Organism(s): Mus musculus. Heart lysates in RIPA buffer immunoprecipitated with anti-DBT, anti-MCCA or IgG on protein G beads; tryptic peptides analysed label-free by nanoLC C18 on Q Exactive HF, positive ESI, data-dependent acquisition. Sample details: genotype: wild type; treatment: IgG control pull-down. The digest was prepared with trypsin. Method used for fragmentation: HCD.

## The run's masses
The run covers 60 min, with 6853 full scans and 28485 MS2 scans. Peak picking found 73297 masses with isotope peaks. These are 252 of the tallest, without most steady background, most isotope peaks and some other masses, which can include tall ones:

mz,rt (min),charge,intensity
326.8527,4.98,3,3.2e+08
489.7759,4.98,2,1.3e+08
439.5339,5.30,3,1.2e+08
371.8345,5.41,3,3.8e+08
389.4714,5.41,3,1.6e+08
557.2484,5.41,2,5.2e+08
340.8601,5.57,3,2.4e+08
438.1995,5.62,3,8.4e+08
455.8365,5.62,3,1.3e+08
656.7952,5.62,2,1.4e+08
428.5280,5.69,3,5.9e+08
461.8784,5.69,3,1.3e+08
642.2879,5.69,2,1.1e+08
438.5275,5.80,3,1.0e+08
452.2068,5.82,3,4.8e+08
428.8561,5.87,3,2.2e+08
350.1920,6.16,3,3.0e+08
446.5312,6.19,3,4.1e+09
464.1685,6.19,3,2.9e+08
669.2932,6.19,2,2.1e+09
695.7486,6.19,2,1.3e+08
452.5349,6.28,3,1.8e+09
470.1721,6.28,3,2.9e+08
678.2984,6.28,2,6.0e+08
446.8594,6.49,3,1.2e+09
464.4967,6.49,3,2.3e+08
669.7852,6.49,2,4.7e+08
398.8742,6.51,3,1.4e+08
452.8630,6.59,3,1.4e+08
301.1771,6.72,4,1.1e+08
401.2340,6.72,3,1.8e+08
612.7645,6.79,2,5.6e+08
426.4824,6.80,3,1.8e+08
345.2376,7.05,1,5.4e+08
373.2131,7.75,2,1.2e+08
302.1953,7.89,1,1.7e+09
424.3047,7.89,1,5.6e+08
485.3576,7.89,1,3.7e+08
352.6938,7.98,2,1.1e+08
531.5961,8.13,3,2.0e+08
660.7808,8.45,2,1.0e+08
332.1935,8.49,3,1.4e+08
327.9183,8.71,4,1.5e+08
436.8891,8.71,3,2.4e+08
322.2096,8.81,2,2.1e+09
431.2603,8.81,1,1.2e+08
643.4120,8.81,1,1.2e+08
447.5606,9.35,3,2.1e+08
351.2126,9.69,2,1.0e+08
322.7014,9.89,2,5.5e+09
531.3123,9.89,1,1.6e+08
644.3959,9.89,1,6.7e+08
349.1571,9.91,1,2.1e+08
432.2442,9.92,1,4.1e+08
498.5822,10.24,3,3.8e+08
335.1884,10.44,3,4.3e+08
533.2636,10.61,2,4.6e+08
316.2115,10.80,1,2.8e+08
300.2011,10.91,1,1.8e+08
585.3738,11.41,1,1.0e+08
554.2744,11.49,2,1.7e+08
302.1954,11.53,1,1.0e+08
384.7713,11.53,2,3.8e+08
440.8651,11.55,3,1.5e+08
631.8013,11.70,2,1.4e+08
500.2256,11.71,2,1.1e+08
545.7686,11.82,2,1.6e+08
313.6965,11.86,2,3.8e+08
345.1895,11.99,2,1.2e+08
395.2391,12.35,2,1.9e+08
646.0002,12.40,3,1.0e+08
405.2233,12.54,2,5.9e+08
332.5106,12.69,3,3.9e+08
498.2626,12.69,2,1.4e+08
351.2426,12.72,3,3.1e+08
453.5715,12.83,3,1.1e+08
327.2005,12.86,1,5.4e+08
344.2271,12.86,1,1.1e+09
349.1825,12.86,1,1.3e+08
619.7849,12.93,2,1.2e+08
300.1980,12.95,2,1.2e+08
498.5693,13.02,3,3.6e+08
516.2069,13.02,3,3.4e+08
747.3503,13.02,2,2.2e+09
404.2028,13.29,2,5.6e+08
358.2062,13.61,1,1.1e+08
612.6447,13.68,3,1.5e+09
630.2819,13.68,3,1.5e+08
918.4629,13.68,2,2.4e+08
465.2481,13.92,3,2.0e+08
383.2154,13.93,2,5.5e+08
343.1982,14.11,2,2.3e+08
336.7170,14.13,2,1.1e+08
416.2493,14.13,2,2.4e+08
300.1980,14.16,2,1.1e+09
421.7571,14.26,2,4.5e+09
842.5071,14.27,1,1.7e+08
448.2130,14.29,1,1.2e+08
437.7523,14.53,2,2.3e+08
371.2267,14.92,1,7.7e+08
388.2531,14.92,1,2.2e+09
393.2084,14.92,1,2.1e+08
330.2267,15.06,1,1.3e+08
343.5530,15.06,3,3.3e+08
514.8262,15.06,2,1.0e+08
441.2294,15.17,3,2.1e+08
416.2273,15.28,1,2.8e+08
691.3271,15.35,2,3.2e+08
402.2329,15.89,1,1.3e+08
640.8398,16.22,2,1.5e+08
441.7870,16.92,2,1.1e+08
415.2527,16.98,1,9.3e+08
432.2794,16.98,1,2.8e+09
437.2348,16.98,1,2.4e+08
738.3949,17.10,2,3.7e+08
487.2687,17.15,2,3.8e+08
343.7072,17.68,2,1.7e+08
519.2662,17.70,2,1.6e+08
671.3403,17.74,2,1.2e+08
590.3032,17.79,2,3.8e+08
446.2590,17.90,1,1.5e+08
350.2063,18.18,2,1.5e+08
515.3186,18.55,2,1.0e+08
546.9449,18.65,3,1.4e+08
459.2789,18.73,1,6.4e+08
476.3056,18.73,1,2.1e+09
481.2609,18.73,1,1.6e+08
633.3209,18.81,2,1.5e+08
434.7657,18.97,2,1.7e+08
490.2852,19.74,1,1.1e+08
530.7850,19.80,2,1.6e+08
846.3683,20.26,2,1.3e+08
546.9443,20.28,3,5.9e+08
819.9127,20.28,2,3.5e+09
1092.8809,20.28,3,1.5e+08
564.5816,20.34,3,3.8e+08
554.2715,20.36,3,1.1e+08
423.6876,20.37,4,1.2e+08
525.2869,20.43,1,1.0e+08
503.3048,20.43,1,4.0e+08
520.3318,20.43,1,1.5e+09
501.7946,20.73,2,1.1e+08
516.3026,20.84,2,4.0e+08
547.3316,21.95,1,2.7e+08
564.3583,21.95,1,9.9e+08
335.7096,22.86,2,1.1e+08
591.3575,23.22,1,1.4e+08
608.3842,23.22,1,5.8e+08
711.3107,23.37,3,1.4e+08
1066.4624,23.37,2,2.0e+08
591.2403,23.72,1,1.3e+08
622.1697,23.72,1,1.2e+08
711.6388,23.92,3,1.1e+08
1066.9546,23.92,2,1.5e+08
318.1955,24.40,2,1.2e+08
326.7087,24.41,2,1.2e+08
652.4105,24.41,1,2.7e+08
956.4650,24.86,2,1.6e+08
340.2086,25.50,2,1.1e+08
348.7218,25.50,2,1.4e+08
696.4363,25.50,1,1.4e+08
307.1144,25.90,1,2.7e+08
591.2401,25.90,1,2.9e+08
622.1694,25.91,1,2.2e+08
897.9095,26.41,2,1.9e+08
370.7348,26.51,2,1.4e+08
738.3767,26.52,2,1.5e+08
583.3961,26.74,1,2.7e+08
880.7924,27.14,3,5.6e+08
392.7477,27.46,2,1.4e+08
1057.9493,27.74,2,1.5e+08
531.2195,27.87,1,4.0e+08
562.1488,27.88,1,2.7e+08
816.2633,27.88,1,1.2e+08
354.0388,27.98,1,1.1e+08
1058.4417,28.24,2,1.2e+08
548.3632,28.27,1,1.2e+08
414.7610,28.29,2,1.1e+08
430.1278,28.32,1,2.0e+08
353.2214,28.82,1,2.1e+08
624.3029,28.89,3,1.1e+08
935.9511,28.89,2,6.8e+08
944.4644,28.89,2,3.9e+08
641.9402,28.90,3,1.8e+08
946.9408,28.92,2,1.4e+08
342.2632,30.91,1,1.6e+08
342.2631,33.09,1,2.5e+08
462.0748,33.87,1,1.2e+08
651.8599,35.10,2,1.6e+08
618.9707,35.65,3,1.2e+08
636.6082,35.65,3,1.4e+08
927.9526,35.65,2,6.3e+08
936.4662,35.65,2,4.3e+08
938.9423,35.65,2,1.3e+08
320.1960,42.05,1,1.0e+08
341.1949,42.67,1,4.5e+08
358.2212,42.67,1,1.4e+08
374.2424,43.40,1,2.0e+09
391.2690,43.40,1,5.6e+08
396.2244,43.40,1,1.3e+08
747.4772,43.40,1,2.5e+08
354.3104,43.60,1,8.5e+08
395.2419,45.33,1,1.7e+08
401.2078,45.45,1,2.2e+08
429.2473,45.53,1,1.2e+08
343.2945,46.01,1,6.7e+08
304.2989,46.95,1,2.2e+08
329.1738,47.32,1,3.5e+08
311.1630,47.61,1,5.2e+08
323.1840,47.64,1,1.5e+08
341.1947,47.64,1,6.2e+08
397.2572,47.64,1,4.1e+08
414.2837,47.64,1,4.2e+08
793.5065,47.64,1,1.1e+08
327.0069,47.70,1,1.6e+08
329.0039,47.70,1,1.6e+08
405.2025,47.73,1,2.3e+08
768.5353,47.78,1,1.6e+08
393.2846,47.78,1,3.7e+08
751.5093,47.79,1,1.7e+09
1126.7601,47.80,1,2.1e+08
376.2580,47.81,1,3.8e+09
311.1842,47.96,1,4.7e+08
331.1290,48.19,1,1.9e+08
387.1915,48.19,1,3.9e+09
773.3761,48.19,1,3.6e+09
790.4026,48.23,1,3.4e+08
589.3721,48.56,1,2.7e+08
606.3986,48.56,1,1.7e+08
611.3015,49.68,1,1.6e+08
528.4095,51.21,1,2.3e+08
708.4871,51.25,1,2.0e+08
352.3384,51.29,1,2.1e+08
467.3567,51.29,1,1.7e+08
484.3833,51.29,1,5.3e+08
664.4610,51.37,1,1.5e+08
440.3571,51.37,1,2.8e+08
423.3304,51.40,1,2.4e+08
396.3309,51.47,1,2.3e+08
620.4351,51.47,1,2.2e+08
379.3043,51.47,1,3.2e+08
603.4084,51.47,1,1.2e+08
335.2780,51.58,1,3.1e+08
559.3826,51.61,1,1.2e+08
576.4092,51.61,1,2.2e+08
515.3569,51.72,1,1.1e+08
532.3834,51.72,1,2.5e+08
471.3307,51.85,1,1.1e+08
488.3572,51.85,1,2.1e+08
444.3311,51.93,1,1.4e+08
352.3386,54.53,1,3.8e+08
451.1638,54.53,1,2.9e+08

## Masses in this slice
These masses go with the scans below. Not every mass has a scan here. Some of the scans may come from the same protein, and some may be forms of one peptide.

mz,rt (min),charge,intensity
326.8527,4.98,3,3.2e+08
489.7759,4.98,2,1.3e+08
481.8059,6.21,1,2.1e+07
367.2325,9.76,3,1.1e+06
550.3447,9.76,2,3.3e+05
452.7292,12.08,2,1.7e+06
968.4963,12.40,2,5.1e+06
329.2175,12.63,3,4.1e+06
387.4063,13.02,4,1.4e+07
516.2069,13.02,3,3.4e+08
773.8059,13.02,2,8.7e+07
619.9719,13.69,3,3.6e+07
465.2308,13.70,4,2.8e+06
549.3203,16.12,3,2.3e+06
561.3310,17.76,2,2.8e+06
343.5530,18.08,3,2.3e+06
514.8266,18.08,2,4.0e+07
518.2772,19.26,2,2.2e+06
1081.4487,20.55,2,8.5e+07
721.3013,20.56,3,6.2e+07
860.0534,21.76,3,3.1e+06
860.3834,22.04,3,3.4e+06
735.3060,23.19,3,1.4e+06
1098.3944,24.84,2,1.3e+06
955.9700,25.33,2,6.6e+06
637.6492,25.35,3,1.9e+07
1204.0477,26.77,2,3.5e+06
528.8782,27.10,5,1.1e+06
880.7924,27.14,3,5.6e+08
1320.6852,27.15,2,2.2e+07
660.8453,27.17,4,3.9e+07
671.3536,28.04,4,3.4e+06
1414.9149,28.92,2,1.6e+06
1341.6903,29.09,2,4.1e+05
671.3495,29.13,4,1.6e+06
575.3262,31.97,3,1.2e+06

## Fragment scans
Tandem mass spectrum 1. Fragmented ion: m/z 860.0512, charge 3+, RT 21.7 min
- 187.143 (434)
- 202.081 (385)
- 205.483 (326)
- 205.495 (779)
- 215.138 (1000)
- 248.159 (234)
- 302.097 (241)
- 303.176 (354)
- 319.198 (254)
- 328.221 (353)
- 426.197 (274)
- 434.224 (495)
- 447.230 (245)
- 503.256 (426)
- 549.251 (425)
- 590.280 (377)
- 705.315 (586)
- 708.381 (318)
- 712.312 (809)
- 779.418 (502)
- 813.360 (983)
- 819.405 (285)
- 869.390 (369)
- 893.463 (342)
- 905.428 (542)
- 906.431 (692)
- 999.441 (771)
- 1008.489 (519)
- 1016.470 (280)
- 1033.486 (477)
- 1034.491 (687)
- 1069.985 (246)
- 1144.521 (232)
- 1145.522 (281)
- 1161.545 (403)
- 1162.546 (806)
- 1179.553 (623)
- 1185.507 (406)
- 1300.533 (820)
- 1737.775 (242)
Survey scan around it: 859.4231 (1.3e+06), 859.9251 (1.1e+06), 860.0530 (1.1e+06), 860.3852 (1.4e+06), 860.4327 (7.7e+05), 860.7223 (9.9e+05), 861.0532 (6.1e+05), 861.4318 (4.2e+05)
What each peak is:
| m/z | ion |
|---|---|
| 813.360 | y(7) |
| 1300.533 | y(11) |
| 712.312 | y(6) |
| 999.441 | y(8) |
| 1179.553 | b(10) |
| 1008.489 | b(8) |
| 779.418 | b(6) |
| 434.224 | y(4) |
| 549.251 | y(5) |
| 1185.507 | y(10) |
| 1161.545 | b(10)-H2O |
| 590.280 | b(10)²⁺ |
| 893.463 | b(7) |
| 708.381 | b(5) |
| 319.198 | y(3) |
| 447.230 | b(7)²⁺ |
| 302.097 | internal DGE |
| 248.159 | y(2) |
Rank 1: [Acetyl]-VFKQYANDNGVDGEWTYDDATK
Conf.: 80%

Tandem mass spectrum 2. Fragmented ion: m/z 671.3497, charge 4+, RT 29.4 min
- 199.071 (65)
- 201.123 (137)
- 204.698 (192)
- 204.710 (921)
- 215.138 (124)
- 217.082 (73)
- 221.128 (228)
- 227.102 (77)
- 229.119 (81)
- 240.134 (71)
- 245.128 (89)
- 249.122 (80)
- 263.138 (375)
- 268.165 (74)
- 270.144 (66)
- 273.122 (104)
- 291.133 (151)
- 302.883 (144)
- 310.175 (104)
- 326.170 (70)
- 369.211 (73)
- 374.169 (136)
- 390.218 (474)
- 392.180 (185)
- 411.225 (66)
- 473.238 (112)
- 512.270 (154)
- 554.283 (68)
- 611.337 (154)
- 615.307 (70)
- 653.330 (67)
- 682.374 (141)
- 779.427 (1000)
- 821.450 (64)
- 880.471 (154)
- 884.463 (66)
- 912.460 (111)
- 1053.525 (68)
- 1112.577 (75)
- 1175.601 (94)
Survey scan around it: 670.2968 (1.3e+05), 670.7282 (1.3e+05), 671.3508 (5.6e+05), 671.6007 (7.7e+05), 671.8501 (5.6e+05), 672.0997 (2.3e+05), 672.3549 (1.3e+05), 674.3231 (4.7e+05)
What each peak is:
| m/z | ion |
|---|---|
| 779.427 | y(7) |
| 390.218 | y(7)²⁺ |
| 263.138 | a(2) |
| 221.128 | internal FT-CO |
| 392.180 | b(3) |
| 611.337 | y(5) |
| 512.270 | y(4) |
| 880.471 | y(8) |
| 291.133 | b(2) |
| 682.374 | y(6) |
| 201.123 | internal TV |
| 374.169 | b(3)-H2O |
| 215.138 | internal LT |
| 473.238 | b(4)-H2O |
| 273.122 | b(2)-H2O |
| 310.175 | y(2) |
| 229.119 | internal EV |
| 249.122 | internal FT |
| 227.102 | internal PE |
| 268.165 | internal PAV |
| 369.211 | internal TPAV |
| 217.082 | internal SE |
| 326.170 | internal PEV |
| 554.283 | internal PEVID |
| 411.225 | y(3) |
| 270.144 | internal TPA |
| 199.071 | internal SE-H2O |
Rank 1: [Acetyl]-TFTVTEKPEVIDASELTPAVTTYK
Conf.: 40%

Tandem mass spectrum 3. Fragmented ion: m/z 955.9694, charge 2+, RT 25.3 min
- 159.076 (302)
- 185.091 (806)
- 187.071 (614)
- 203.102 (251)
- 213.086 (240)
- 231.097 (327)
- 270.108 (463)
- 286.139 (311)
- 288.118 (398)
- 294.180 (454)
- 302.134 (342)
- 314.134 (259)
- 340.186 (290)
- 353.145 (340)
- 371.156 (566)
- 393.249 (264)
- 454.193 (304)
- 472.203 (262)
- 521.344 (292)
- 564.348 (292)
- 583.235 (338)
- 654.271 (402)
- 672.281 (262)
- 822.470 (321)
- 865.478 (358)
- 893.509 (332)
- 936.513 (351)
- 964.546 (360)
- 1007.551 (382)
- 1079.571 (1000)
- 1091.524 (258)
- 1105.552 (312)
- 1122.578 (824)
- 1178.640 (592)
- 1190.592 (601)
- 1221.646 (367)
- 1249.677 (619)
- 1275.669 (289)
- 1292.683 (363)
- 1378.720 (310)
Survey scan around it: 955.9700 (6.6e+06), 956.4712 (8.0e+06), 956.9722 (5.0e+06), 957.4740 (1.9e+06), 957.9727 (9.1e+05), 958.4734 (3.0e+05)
What each peak is:
| m/z | ion |
|---|---|
| 1122.578 | y(10) |
| 185.091 | internal TT-H2O |
| 187.071 | b(2) |
| 371.156 | b(4)-H2O |
| 270.108 | b(3)-H2O |
| 294.180 | y(2) |
| 288.118 | b(3) |
| 1007.551 | y(9) |
| 1221.646 | y(11) |
| 1292.683 | y(12) |
| 865.478 | y(7) |
| 936.513 | y(8) |
| 302.134 | internal TEA |
| 231.097 | internal ET |
| 1105.552 | y(10)-NH3 |
| 286.139 | internal AVD |
| 159.076 | a(2) |
| 564.348 | y(4) |
| 393.249 | y(3) |
| 472.203 | b(5)-H2O |
| 672.281 | b(7)-H2O |
| 203.102 | internal TT |
| 213.086 | internal ET-H2O |
Rank 1: GETTTEAVDAATAEK[Carbamyl]VFK
Conf.: 85%

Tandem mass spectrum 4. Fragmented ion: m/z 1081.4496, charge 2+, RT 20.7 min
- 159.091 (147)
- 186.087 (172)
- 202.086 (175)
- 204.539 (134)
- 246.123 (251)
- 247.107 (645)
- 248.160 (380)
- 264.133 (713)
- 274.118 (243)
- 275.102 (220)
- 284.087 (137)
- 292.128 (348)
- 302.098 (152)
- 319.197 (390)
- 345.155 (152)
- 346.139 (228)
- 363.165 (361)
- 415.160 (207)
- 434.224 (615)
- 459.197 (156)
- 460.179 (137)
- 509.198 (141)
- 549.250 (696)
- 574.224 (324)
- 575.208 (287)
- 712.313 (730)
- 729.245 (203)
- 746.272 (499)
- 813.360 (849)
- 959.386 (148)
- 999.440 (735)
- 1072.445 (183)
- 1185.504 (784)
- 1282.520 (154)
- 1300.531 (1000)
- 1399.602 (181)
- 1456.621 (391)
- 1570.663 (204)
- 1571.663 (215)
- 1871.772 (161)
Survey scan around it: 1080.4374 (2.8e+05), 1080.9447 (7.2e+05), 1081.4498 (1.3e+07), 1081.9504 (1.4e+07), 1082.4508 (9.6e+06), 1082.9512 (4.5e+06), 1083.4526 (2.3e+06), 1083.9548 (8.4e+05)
What each peak is:
| m/z | ion |
|---|---|
| 1300.531 | y(11) |
| 813.360 | y(7) |
| 1185.504 | y(10) |
| 999.440 | y(8) |
| 712.313 | y(6) |
| 264.133 | a(2) |
| 549.250 | y(5) |
| 434.224 | y(4) |
| 746.272 | b(7)-NH3 |
| 1456.621 | y(13) |
| 319.197 | y(3) |
| 248.160 | y(2) |
| 363.165 | b(3) |
| 292.128 | b(2) |
| 574.224 | b(5)-H2O |
| 575.208 | b(5)-NH3 |
| 274.118 | b(2)-H2O |
| 346.139 | b(3)-NH3 |
| 275.102 | b(2)-NH3 |
| 1571.663 | y(14) M+1 |
| 415.160 | internal ANDN |
| 1570.663 | y(14) |
| 1072.445 | parent-H2O²⁺ |
| 1399.602 | y(12) |
| 186.087 | internal AN |
| 459.197 | b(4)-H2O |
| 1282.520 | y(11)-H2O |
| 302.098 | internal DGE |
| 345.155 | b(3)-H2O |
| 959.386 | b(9)-H2O |
| 159.091 | imm W |
| 460.179 | b(4)-NH3 |
| 284.087 | internal DGE-H2O |
Rank 1: QYANDNGVDGEWTYDDATK
Conf.: 99%

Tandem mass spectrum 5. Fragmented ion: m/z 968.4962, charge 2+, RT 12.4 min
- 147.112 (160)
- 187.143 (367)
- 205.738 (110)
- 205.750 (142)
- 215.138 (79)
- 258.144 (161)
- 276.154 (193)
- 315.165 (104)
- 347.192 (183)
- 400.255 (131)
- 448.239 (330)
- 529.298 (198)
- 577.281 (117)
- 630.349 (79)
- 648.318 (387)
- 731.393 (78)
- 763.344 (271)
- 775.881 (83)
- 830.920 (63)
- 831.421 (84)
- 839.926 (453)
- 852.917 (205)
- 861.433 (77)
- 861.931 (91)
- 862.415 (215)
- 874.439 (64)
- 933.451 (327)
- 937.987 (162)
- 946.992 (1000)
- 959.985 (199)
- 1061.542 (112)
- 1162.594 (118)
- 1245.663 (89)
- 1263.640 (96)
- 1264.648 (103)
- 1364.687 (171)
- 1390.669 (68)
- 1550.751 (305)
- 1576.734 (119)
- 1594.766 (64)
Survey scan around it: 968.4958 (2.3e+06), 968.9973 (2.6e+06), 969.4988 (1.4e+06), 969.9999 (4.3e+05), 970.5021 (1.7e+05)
What each peak is: -
Rank 1: not identified

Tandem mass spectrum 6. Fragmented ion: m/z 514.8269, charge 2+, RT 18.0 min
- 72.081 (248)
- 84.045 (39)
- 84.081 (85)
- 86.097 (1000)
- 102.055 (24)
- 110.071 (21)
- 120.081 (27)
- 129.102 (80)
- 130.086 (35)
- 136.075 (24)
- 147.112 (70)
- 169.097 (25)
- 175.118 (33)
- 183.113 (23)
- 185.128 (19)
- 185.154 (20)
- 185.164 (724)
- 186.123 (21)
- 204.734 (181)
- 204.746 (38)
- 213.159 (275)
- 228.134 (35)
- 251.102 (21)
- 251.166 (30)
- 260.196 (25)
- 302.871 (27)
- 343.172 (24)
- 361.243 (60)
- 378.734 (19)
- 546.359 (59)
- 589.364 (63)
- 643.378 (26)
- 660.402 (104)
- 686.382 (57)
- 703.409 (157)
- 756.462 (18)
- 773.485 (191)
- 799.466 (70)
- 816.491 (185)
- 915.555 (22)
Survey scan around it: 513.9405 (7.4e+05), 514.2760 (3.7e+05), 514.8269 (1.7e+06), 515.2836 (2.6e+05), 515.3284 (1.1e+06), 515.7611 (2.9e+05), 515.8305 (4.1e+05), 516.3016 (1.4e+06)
What each peak is:
| m/z | ion |
|---|---|
| 86.097 | imm L/I |
| 185.164 | a(2) |
| 213.159 | b(2) |
| 72.081 | imm V |
| 816.491 | y(7) |
| 703.409 | y(6) |
| 84.081 | imm K-NH3 |
| 129.102 | y(1)-H2O |
| 799.466 | y(7)-NH3 |
| 147.112 | y(1) |
| 589.364 | y(5) |
| 361.243 | y(3) |
| 686.382 | y(6)-NH3 |
| 130.086 | y(1)-NH3 |
| 228.134 | internal IN |
| 260.196 | y(2) |
| 343.172 | internal NGK[Carbamyl] |
| 915.555 | y(8) |
Rank 1: LVINGK[Carbamyl]TLK
Conf.: 90%

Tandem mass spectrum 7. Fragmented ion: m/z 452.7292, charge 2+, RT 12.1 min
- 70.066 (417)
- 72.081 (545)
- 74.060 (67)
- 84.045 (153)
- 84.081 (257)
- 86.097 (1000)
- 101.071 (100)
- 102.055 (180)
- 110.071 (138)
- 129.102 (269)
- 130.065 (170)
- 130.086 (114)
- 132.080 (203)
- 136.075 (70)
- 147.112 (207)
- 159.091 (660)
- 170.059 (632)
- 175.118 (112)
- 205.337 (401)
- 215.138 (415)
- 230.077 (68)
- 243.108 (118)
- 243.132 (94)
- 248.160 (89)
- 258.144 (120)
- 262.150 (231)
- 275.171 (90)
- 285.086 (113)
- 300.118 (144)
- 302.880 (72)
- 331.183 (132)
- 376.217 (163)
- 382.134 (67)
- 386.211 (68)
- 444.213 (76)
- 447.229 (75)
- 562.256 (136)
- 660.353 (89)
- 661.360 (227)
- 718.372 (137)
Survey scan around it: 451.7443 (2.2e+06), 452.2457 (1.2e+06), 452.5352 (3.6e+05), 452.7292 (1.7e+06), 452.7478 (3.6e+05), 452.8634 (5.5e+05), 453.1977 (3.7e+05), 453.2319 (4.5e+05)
What each peak is:
| m/z | ion |
|---|---|
| 86.097 | imm L/I |
| 159.091 | imm W |
| 129.102 | y(1)-H2O |
| 84.081 | imm K-NH3 |
| 147.112 | y(1) |
| 376.217 | y(3) |
| 84.045 | imm Q-NH3 |
| 718.372 | y(6) |
| 258.144 | y(2)-NH3 |
| 130.086 | y(1)-NH3 |
| 101.071 | imm Q |
| 275.171 | y(2) |
| 444.213 | parent-NH3²⁺ |
| 74.060 | imm T |
Rank 1: WDNLTQK
Conf.: 95%

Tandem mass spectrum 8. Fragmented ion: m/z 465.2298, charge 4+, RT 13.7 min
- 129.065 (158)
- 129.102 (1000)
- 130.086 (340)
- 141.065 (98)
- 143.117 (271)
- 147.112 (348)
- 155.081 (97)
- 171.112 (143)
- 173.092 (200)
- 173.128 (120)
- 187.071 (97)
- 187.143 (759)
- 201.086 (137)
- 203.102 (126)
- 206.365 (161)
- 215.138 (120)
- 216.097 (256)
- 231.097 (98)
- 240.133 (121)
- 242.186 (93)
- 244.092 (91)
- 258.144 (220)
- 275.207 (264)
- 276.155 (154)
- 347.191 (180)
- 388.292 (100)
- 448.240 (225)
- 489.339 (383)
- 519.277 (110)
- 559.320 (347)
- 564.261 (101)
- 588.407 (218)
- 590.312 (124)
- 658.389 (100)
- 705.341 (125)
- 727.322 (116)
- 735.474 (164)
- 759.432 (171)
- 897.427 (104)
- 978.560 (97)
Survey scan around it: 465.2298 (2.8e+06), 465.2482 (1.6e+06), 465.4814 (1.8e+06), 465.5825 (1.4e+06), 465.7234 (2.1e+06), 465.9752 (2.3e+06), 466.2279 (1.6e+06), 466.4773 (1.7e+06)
What each peak is:
| m/z | ion |
|---|---|
| 129.102 | y(1)-H2O |
| 187.143 | a(2) |
| 147.112 | y(1) |
| 130.086 | y(1)-NH3 |
| 448.240 | y(4) |
| 258.144 | y(2)-H2O |
| 347.191 | y(3) |
| 276.155 | y(2) |
| 590.312 | y(6) |
| 215.138 | b(2) |
| 727.322 | y(7) |
| 519.277 | y(5) |
| 897.427 | y(9) |
| 564.261 | y(11)²⁺ |
Rank 1: TLKGETTTEAVDAATAEK, carrying a sodium ion in place of a proton (+21.982 Da) at an undetermined site
Conf.: 90%

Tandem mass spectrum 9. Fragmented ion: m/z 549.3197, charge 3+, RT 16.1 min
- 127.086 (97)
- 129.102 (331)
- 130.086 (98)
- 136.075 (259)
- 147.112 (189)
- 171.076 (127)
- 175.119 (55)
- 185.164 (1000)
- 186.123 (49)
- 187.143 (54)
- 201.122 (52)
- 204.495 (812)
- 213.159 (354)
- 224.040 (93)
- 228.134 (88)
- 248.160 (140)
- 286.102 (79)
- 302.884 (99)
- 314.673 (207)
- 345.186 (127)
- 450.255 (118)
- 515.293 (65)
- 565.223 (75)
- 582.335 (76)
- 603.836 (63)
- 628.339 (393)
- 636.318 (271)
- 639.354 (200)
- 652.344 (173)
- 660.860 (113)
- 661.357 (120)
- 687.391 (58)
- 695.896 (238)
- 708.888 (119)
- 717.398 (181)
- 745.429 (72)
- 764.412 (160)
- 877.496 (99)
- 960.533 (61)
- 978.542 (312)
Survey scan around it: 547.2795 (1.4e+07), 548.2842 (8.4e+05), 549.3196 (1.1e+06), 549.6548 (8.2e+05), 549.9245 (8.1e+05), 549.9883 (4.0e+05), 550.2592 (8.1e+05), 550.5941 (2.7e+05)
Compared with scan 6, the neutral mass is about 617.30 Da heavier. Shared peaks include that scan's b(2) and y(1). Moved by the same mass: scan 6's y(2) to 877.496 (y(8) here), y(3) to 978.542 (y(9) here).
What each peak is:
| m/z | ion |
|---|---|
| 185.164 | a(2) |
| 213.159 | b(2) |
| 129.102 | y(1)-H2O |
| 978.542 | y(9) |
| 636.318 | y(6) |
| 147.112 | y(1) |
| 717.398 | y(13)²⁺ |
| 652.344 | y(12)-NH3²⁺ |
| 764.412 | y(7) |
| 248.160 | y(2) |
| 661.357 | y(12)²⁺ M+1 |
| 708.888 | y(13)-NH3²⁺ |
| 450.255 | y(4) |
| 660.860 | y(12)²⁺ |
| 877.496 | y(8) |
| 130.086 | y(1)-NH3 |
| 228.134 | internal IN |
| 603.836 | y(11)²⁺ |
| 960.533 | y(9)-H2O |
| 186.123 | internal KG |
Rank 1: LVINGK[Carbamyl]TLKGETTTK
Conf.: 75%
Runners-up: [Carbamyl]-LVINGKTLKGETTTK - 15%

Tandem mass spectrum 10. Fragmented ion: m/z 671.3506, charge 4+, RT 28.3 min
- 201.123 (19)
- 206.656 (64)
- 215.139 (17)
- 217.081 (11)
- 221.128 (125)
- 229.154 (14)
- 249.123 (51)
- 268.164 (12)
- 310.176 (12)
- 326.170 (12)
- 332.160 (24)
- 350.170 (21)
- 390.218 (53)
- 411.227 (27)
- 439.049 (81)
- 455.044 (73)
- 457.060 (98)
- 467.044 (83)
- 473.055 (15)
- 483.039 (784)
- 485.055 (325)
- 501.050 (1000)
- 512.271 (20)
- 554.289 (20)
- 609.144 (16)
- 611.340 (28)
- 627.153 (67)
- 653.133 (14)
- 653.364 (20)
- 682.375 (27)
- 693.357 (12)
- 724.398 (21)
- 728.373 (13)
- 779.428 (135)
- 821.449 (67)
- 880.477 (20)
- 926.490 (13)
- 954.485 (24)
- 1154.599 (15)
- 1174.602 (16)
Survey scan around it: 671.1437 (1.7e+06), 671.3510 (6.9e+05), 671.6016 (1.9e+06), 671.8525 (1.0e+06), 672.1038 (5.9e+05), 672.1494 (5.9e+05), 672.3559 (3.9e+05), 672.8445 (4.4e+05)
What each peak is:
| m/z | ion |
|---|---|
| 779.428 | y(7) |
| 221.128 | a(2) |
| 390.218 | y(7)²⁺ |
| 249.123 | b(2) |
| 611.340 | y(5) |
| 411.227 | y(3) |
| 682.375 | y(6) |
| 332.160 | b(3)-H2O |
| 350.170 | b(3) |
| 512.271 | y(4) |
| 880.477 | y(8) |
| 1174.602 | b(10) |
| 728.373 | b(13)-H2O²⁺ |
| 310.176 | y(2) |
Rank 1: TFTVTEK[Acetyl]PEVIDASELTPAVTTYK
Conf.: 30%

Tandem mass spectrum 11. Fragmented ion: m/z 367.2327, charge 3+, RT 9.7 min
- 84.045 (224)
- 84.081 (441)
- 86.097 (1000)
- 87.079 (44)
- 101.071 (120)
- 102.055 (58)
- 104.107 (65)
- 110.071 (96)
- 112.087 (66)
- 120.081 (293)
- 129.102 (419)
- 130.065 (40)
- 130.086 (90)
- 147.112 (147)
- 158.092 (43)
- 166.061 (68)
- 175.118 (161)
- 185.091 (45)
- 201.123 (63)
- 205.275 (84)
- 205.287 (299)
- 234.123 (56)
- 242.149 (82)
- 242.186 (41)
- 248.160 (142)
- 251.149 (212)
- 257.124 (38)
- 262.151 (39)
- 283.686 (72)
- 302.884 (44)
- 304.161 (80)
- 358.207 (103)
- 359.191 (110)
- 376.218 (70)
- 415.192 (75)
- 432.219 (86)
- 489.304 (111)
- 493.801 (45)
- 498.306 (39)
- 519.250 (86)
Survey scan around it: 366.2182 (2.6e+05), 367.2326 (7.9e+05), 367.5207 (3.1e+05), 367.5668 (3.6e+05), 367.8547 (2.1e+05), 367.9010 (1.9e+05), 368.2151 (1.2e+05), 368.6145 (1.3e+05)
What each peak is:
| m/z | ion |
|---|---|
| 86.097 | imm L/I |
| 84.081 | imm K-NH3 |
| 129.102 | y(1)-H2O |
| 84.045 | imm Q-NH3 |
| 147.112 | y(1) |
| 248.160 | y(2) |
| 101.071 | imm Q |
| 489.304 | y(4) |
| 359.191 | y(3)-NH3 |
| 358.207 | y(3)-H2O |
| 130.086 | y(1)-NH3 |
| 376.218 | y(3) |
| 493.801 | y(8)²⁺ |
| 242.186 | b(2) |
| 498.306 | b(4) |
Rank 1: IKQQLLQTK
Conf.: 99%

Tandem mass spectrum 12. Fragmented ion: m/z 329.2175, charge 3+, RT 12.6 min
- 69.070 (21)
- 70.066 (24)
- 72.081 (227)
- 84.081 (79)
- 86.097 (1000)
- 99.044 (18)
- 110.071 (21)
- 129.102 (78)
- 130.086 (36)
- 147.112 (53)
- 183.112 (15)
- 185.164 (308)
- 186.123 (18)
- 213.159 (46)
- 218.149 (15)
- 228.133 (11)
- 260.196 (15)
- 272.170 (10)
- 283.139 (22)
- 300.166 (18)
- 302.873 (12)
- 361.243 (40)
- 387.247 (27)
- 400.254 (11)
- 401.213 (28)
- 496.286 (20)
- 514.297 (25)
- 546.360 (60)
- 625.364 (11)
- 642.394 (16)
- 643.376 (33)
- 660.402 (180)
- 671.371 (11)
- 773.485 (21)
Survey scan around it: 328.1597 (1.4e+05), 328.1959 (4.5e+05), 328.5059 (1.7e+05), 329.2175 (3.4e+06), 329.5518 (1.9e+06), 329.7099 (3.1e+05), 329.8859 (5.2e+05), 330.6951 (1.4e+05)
Against scan 6, the neutral mass is about 43.01 Da lighter. Recurring here: scan 6's b(2), y(1), y(2) and y(3). Shifted by that mass: scan 6's y(5) to 546.360, y(6) to 660.402, y(7) to 773.485.
What each peak is:
| m/z | ion |
|---|---|
| 86.097 | imm L/I |
| 185.164 | a(2) |
| 72.081 | imm V |
| 660.402 | y(6) |
| 84.081 | imm K-NH3 |
| 129.102 | y(1)-H2O |
| 546.360 | y(5) |
| 147.112 | y(1) |
| 213.159 | b(2) |
| 361.243 | y(3) |
| 130.086 | y(1)-NH3 |
| 643.376 | y(6)-NH3 |
| 401.213 | internal NGKT |
| 387.247 | y(7)²⁺ |
| 773.485 | y(7) |
| 300.166 | internal NGK |
| 186.123 | internal GK |
| 642.394 | y(6)-H2O |
| 260.196 | y(2) |
| 228.133 | internal IN |
| 400.254 | internal GKTL |
Rank 1: LVINGKTLK
Conf.: 99%

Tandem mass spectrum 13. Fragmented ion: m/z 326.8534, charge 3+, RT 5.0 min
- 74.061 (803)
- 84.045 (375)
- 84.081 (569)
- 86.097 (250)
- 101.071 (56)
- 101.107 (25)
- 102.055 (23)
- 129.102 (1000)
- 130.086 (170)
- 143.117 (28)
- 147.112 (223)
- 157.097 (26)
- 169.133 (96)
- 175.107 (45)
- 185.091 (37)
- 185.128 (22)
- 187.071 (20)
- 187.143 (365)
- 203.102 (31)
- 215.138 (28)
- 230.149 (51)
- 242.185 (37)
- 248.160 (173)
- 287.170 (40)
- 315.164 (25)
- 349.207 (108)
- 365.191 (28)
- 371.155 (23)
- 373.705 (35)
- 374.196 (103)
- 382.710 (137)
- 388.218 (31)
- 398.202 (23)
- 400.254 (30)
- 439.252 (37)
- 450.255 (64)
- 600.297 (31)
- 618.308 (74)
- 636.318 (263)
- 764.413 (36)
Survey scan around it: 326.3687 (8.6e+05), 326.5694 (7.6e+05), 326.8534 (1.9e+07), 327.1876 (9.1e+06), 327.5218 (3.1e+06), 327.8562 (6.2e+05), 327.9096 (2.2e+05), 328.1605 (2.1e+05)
What each peak is:
| m/z | ion |
|---|---|
| 129.102 | y(1)-H2O |
| 74.061 | y(1)²⁺ |
| 84.081 | imm K-NH3 |
| 84.045 | imm E-H2O |
| 187.143 | a(2) |
| 636.318 | y(6) |
| 86.097 | imm L/I |
| 147.112 | y(1) |
| 248.160 | y(2) |
| 130.086 | y(1)-NH3 |
| 382.710 | y(7)²⁺ |
| 349.207 | y(3) |
| 374.196 | y(7)-NH3²⁺ |
| 618.308 | y(6)-H2O |
| 450.255 | y(4) |
| 230.149 | y(2)-H2O |
| 175.107 | y(3)²⁺ |
| 439.252 | y(8)²⁺ |
| 242.185 | internal LK |
| 185.091 | internal TT-H2O |
| 764.413 | y(7) |
| 373.705 | y(7)-H2O²⁺ |
| 203.102 | internal TT |
| 400.254 | b(4) |
| 215.138 | b(2) |
| 101.107 | imm K |
| 315.164 | internal KGE |
| 102.055 | imm E |
| 187.071 | internal GE |
Rank 1: TLKGETTTK
Conf.: 99%

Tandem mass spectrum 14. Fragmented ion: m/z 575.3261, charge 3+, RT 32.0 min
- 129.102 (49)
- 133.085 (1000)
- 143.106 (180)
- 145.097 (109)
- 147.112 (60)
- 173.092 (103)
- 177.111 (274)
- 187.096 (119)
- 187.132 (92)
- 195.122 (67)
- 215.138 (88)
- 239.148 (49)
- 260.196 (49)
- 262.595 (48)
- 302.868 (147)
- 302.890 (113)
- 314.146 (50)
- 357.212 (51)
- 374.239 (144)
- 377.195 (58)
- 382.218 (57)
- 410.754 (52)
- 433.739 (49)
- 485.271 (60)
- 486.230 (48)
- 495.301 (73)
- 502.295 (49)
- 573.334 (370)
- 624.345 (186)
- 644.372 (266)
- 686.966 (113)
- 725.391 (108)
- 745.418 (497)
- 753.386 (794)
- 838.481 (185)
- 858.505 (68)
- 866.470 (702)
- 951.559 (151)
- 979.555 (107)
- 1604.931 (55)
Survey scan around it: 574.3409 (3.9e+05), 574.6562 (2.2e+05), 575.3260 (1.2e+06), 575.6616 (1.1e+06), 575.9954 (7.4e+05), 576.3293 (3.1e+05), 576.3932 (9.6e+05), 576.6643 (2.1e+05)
What each peak is:
| m/z | ion |
|---|---|
| 753.386 | b(6) |
| 866.470 | b(7) |
| 745.418 | y(7) |
| 573.334 | y(5) |
| 644.372 | y(6) |
| 624.345 | b(5) |
| 838.481 | a(7) |
| 951.559 | a(8) |
| 374.239 | y(3) |
| 145.097 | internal TA-CO |
| 725.391 | a(6) |
| 979.555 | b(8) |
| 173.092 | internal TA |
| 215.138 | internal IT |
| 495.301 | b(4) |
| 858.505 | y(8) |
| 147.112 | y(1) |
| 485.271 | y(4)-NH3 |
| 377.195 | b(6)²⁺ |
| 382.218 | b(3) |
| 357.212 | y(3)-NH3 |
| 314.146 | internal AQN |
| 502.295 | y(4) |
| 239.148 | b(4)-H2O²⁺ |
| 260.196 | y(2) |
| 433.739 | b(7)²⁺ |
| 129.102 | y(1)-H2O |
Rank 1: RPQLEELITAAQNLK
Conf.: 99%

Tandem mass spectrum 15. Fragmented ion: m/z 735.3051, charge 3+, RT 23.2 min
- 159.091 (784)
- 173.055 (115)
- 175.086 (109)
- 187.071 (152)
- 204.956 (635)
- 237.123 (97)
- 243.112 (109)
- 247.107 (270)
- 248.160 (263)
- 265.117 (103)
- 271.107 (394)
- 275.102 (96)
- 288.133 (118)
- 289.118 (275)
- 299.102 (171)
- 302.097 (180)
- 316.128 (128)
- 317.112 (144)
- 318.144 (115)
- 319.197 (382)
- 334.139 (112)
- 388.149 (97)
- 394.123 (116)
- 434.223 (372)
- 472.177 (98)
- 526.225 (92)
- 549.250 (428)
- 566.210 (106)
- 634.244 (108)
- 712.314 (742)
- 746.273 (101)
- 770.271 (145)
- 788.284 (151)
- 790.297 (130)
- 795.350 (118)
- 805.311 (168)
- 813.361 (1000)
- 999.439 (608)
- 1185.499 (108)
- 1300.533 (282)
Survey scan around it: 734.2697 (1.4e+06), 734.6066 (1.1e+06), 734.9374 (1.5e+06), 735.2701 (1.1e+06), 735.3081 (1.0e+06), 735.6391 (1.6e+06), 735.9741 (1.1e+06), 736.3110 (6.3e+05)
Compared with scan 4, the neutral mass is about 42.01 Da heavier. The peaks in common include that scan's y(3), y(4), y(5), y(6), y(7), y(8), y(10) and y(11). Moved by the same mass: that scan's b(2) to 334.139.
What each peak is:
| m/z | ion |
|---|---|
| 813.361 | y(7) |
| 159.091 | imm W |
| 712.314 | y(6) |
| 999.439 | y(8) |
| 549.250 | y(5) |
| 319.197 | y(3) |
| 434.223 | y(4) |
| 1300.533 | y(11) |
| 247.107 | internal TY-H2O |
| 248.160 | y(2) |
| 302.097 | internal DGE |
| 805.311 | b(7) |
| 187.071 | internal GE |
| 788.284 | b(7)-NH3 |
| 317.112 | b(2)-NH3 |
| 316.128 | b(2)-H2O |
| 288.133 | internal WT |
| 795.350 | y(7)-H2O |
| 394.123 | internal YDD |
| 173.055 | internal DG |
| 334.139 | b(2) |
| 634.244 | b(5) |
| 1185.499 | y(10) |
| 265.117 | internal TY |
| 388.149 | b(3)-NH3 |
| 237.123 | internal TY-CO |
Rank 1: [Acetyl]-QYANDNGVDGEWTYDDATK
Conf.: 60%

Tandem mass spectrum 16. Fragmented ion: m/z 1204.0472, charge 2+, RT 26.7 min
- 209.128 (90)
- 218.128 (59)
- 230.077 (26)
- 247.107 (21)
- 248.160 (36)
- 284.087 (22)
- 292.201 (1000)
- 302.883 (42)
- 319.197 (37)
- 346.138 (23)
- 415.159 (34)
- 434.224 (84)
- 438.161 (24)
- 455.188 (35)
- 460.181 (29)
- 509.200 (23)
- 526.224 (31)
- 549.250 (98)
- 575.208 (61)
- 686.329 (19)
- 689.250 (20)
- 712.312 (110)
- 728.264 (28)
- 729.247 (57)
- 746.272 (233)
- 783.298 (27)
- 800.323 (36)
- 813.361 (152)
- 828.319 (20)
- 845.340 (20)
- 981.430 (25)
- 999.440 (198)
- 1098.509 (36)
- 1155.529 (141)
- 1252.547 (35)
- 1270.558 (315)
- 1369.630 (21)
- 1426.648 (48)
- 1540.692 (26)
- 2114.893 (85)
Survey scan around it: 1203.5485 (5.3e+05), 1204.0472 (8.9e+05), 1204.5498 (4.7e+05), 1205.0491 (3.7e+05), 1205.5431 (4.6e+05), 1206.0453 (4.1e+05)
What each peak is:
| m/z | ion |
|---|---|
| 1270.558 | y(11) |
| 999.440 | y(8) |
| 813.361 | y(7) |
| 1155.529 | y(10) |
| 712.312 | y(6) |
| 549.250 | y(5) |
| 2114.893 | y(19)-NH3 |
| 434.224 | y(4) |
| 1426.648 | y(13) |
| 319.197 | y(3) |
| 1098.509 | y(9) |
| 248.160 | y(2) |
| 1252.547 | b(11) |
| 415.159 | internal ANDN |
| 1540.692 | y(14) |
| 230.077 | internal ND |
| 1369.630 | y(12) |
Rank 1: FKQYANDNGVDGVWTYDDATK
Conf.: 99%

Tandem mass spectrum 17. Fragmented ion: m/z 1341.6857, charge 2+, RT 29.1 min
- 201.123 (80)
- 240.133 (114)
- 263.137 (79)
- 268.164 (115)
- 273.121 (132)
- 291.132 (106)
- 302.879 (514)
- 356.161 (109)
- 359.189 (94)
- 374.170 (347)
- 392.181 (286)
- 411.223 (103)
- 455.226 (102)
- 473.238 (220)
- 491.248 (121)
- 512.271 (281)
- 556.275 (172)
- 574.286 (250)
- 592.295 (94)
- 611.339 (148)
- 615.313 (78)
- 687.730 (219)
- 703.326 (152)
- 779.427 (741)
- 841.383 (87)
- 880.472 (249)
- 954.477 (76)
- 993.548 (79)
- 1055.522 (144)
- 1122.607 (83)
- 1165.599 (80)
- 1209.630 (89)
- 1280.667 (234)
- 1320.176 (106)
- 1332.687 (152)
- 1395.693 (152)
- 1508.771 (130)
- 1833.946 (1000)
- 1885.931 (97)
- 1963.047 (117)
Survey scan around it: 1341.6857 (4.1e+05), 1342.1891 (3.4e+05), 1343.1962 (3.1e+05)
What each peak is:
| m/z | ion |
|---|---|
| 1833.946 | y(17) |
| 779.427 | y(7) |
| 374.170 | b(3)-H2O |
| 392.181 | b(3) |
| 512.271 | y(4) |
| 574.286 | b(5)-H2O |
| 880.472 | y(8) |
| 1280.667 | y(12) |
| 473.238 | b(4)-H2O |
| 703.326 | b(6)-H2O |
| 1332.687 | parent-H2O²⁺ |
| 1395.693 | y(13) |
| 611.339 | y(5) |
| 273.121 | b(2)-H2O |
| 1508.771 | y(14) |
| 491.248 | b(4) |
| 268.164 | internal PAV |
| 291.132 | b(2) |
| 411.223 | y(3) |
| 1885.931 | b(17)-H2O |
| 592.295 | b(5) |
| 359.189 | internal TEK |
| 1209.630 | y(11) |
| 1122.607 | y(10) |
| 201.123 | internal TV |
| 993.548 | y(9) |
| 263.137 | a(2) |
Rank 1: [Acetyl]-TFTVTEKPEVIDASELTPAVTTYK
Conf.: 90%

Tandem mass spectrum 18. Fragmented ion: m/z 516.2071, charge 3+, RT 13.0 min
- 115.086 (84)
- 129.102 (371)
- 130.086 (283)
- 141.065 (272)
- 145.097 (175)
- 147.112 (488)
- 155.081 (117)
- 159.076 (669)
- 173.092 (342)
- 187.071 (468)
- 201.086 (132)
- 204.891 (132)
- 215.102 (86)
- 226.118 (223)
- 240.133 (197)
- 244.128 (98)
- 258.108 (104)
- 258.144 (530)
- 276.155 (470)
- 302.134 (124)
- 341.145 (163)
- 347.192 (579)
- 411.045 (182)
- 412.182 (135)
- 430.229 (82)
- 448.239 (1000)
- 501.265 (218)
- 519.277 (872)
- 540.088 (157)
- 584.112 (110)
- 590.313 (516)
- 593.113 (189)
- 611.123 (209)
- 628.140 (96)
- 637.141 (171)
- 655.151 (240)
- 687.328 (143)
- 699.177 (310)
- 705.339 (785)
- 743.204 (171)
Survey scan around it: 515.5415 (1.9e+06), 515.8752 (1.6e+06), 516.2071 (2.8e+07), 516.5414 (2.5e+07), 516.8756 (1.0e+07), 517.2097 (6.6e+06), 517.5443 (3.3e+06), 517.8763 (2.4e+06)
Compared with scan 8, this peptide measures about 311.29 Da lighter. The peaks in common include that scan's y(1), y(2), y(3), y(4), y(5) and y(6).
What each peak is:
| m/z | ion |
|---|---|
| 448.239 | y(4) |
| 519.277 | y(5) |
| 705.339 | y(7) |
| 159.076 | a(2) |
| 347.192 | y(3) |
| 258.144 | y(2)-H2O |
| 590.313 | y(6) |
| 147.112 | y(1) |
| 276.155 | y(2) |
| 187.071 | b(2) |
| 129.102 | y(1)-H2O |
| 173.092 | internal AT |
| 130.086 | y(1)-NH3 |
| 226.118 | internal AAT-H2O |
| 501.265 | y(5)-H2O |
| 145.097 | internal AT-CO |
| 743.204 | b(7) |
| 687.328 | y(7)-H2O |
| 201.086 | internal AE |
| 302.134 | internal TAE |
| 155.081 | internal AT-H2O |
| 258.108 | internal DAA |
| 244.128 | internal AAT |
| 215.102 | internal VD |
| 430.229 | y(4)-H2O |
Rank 1: GETTTEAVDAATAEK plus an iron(III) ion in place of three protons (+52.911 Da), site not determined
Conf.: 90%

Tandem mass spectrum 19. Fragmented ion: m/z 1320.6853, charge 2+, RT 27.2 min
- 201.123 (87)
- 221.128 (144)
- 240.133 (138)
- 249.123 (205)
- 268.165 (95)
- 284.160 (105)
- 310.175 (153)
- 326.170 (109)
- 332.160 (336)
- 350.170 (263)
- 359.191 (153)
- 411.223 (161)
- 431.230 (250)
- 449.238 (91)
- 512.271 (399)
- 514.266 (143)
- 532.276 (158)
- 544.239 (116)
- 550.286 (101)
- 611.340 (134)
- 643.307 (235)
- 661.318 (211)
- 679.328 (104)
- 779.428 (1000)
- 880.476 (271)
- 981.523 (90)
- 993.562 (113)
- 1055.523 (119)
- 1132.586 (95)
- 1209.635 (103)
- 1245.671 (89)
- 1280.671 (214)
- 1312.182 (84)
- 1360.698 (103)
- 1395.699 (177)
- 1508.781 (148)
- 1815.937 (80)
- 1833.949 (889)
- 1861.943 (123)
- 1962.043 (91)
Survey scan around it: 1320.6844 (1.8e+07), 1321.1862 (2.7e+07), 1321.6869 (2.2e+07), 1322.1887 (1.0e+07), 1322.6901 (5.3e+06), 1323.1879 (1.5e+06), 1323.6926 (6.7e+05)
Against scan 17, this peptide measures about 42.00 Da lighter. Shared peaks include that scan's y(7), y(8), y(9), y(11), y(12), y(13), y(14) and y(17). Shifted by that mass: scan 17's b(4) to 449.238, b(5) to 550.286.
What each peak is:
| m/z | ion |
|---|---|
| 779.428 | y(7) |
| 1833.949 | y(17) |
| 512.271 | y(4) |
| 332.160 | b(3)-H2O |
| 880.476 | y(8) |
| 350.170 | b(3) |
| 431.230 | b(4)-H2O |
| 1280.671 | y(12) |
| 661.318 | b(6)-H2O |
| 249.123 | b(2) |
| 1395.699 | y(13) |
| 411.223 | y(3) |
| 532.276 | b(5)-H2O |
| 310.175 | y(2) |
| 359.191 | internal TEK |
| 1508.781 | y(14) |
| 221.128 | a(2) |
| 611.340 | y(5) |
| 1861.943 | b(17) |
| 993.562 | y(9) |
| 326.170 | internal PEV |
| 679.328 | b(6) |
| 1209.635 | y(11) |
| 1360.698 | b(12) |
| 550.286 | b(5) |
| 268.165 | internal PAV |
| 1132.586 | b(10) |
| 449.238 | b(4) |
| 1962.043 | y(18) |
| 981.523 | y(18)²⁺ |
| 1245.671 | b(11) |
| 201.123 | internal TV |
| 1312.182 | parent-NH3²⁺ |
| 1815.937 | y(17)-H2O |
Rank 1: TFTVTEKPEVIDASELTPAVTTYK
Conf.: 99%

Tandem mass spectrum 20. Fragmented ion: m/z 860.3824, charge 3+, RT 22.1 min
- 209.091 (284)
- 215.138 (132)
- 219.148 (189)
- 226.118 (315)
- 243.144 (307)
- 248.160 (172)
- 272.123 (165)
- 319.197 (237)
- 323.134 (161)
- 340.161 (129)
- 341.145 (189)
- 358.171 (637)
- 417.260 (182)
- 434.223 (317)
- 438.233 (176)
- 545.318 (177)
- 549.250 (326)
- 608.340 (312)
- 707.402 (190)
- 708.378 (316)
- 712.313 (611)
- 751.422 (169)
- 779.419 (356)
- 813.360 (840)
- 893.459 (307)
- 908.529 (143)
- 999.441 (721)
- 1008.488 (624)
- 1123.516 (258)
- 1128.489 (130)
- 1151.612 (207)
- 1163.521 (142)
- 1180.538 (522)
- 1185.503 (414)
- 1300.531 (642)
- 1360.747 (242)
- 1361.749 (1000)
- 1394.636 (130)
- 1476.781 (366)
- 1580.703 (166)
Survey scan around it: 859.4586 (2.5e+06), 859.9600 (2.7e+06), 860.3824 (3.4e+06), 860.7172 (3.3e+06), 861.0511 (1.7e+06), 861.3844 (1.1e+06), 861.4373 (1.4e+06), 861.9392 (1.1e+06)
What each peak is:
| m/z | ion |
|---|---|
| 813.360 | y(7) |
| 999.441 | y(8) |
| 1300.531 | y(11) |
| 712.313 | y(6) |
| 1180.538 | b(10) |
| 1185.503 | y(10) |
| 549.250 | y(5) |
| 434.223 | y(4) |
| 1123.516 | b(9) |
| 319.197 | y(3) |
| 248.160 | y(2) |
| 1580.703 | b(14) |
| 272.123 | internal GVD |
| 1163.521 | b(10)-NH3 |
| 1128.489 | y(9) |
| 1394.636 | b(12) |
Rank 1: [Carbamyl]-VFKQYANDNGVDGEWTYDDATK
Conf.: 35%
Runners-up: VFK[Carbamyl]QYANDNGVDGEWTYDDATK - 15%

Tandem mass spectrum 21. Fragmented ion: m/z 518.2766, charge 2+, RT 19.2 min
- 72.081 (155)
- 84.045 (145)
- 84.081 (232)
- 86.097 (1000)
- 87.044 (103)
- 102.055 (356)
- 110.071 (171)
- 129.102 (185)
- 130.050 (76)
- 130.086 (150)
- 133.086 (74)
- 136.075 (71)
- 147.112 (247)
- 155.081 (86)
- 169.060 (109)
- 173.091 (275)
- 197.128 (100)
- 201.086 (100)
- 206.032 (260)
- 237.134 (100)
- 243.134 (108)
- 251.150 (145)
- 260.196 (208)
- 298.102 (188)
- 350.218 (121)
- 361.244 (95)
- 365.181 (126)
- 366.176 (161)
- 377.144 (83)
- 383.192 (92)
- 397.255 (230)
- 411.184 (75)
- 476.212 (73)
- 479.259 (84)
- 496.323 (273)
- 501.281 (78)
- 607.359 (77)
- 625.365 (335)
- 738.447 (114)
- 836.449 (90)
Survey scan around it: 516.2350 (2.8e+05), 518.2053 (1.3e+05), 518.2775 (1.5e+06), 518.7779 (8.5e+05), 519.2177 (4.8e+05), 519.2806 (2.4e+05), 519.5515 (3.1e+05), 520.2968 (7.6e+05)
What each peak is:
| m/z | ion |
|---|---|
| 86.097 | imm L/I |
| 102.055 | imm E |
| 625.365 | y(5) |
| 496.323 | y(4) |
| 147.112 | y(1) |
| 84.081 | imm K-NH3 |
| 397.255 | y(3) |
| 260.196 | y(2) |
| 298.102 | b(3) |
| 129.102 | y(1)-H2O |
| 110.071 | imm H |
| 366.176 | internal EVH |
| 72.081 | imm V |
| 130.086 | y(1)-NH3 |
| 251.150 | internal HL |
| 84.045 | a(1) |
| 350.218 | internal VHL |
| 738.447 | y(6) |
| 169.060 | b(2) |
| 243.134 | internal EL |
| 237.134 | internal VH |
| 383.192 | a(4) |
| 479.259 | internal LEVH |
| 607.359 | y(5)-H2O |
| 411.184 | b(4) |
Rank 1: [Gln->pyro-Glu]-QGELEVHLK
Conf.: 99%

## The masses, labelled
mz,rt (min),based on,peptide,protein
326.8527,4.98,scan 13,TLKGETTTK,"spg of Streptococcus sp., a contaminant"
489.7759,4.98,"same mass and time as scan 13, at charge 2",TLKGETTTK,"spg of Streptococcus sp., a contaminant"
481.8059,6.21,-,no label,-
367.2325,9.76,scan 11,IKQQLLQTK,Dmd
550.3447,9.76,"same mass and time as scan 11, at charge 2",IKQQLLQTK,Dmd
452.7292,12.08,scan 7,WDNLTQK,Dmd
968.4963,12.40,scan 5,no label,-
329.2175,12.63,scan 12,LVINGKTLK,"spg of Streptococcus sp., a contaminant"
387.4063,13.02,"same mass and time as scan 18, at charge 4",GETTTEAVDAATAEK with an iron(III) ion in place of three protons (+52.911 Da) (unlocalised),"spg of Streptococcus sp., a contaminant"
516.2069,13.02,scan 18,GETTTEAVDAATAEK with an iron(III) ion in place of three protons (+52.911 Da); the site is not settled,"spg of Streptococcus sp., a contaminant"
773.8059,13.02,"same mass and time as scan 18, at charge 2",GETTTEAVDAATAEK + an iron(III) ion in place of three protons (+52.911 Da) (site open),"spg of Streptococcus sp., a contaminant"
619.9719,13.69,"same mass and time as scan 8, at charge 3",TLKGETTTEAVDAATAEK + a sodium ion in place of a proton (+21.982 Da) (site open),"spg of Streptococcus sp., a contaminant"
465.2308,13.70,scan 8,TLKGETTTEAVDAATAEK with a sodium ion in place of a proton (+21.982 Da); the site is not settled,"spg of Streptococcus sp., a contaminant"
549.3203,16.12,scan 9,LVINGK[Carbamyl]TLKGETTTK (site uncertain),"spg of Streptococcus sp., a contaminant"
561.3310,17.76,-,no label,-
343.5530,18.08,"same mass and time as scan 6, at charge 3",LVINGK[Carbamyl]TLK,"spg of Streptococcus sp., a contaminant"
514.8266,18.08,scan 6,LVINGK[Carbamyl]TLK,"spg of Streptococcus sp., a contaminant"
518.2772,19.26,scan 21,[Gln->pyro-Glu]-QGELEVHLK,Dmd
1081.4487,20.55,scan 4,QYANDNGVDGEWTYDDATK,"spg of Streptococcus sp., a contaminant"
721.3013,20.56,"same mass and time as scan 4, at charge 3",QYANDNGVDGEWTYDDATK,"spg of Streptococcus sp., a contaminant"
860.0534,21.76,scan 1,[Acetyl]-VFKQYANDNGVDGEWTYDDATK (uncertain),"spg of Streptococcus sp., a contaminant, if the peptide is right"
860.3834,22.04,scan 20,[Carbamyl]-VFKQYANDNGVDGEWTYDDATK (only a guess),"spg of Streptococcus sp., a contaminant, if the peptide is right"
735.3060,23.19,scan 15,[Acetyl]-QYANDNGVDGEWTYDDATK (uncertain),"spg of Streptococcus sp., a contaminant, if the peptide is right"
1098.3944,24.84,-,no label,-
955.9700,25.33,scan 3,GETTTEAVDAATAEK[Carbamyl]VFK,"spg of Streptococcus sp., a contaminant"
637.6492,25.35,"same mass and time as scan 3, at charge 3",GETTTEAVDAATAEK[Carbamyl]VFK,"spg of Streptococcus sp., a contaminant"
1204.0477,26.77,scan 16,FKQYANDNGVDGVWTYDDATK,"spg of Streptococcus sp., a contaminant"
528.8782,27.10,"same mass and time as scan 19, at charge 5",TFTVTEKPEVIDASELTPAVTTYK,"spg of Streptococcus sp., a contaminant"
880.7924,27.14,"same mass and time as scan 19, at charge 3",TFTVTEKPEVIDASELTPAVTTYK,"spg of Streptococcus sp., a contaminant"
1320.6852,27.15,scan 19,TFTVTEKPEVIDASELTPAVTTYK,"spg of Streptococcus sp., a contaminant"
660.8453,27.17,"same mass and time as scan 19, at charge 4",TFTVTEKPEVIDASELTPAVTTYK,"spg of Streptococcus sp., a contaminant"
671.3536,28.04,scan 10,TFTVTEK[Acetyl]PEVIDASELTPAVTTYK (only a guess),"spg of Streptococcus sp., a contaminant, if the peptide is right"
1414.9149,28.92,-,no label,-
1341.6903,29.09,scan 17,[Acetyl]-TFTVTEKPEVIDASELTPAVTTYK,"spg of Streptococcus sp., a contaminant"
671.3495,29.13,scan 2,[Acetyl]-TFTVTEKPEVIDASELTPAVTTYK (only a guess),"spg of Streptococcus sp., a contaminant, if the peptide is right"
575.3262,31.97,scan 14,RPQLEELITAAQNLK,Dmd

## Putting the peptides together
- Scans 3, 4, 6, 8, 9, 12, 13, 16, 17, 18 and 19: 9 peptides of Immunoglobulin G-binding protein G (spg, P06654, Streptococcus sp.), a common contaminant. These scans cover residues 237-315 and 326-346 of its 448 residues. Scans 1, 2, 10, 15 and 20 may belong here too.
- Scans 7, 11, 14 and 21: 4 peptides of Dystrophin (Dmd, P11531). These scans cover residues 653-659, 1851-1859, 2313-2321 and 2517-2531 of its 3678 residues.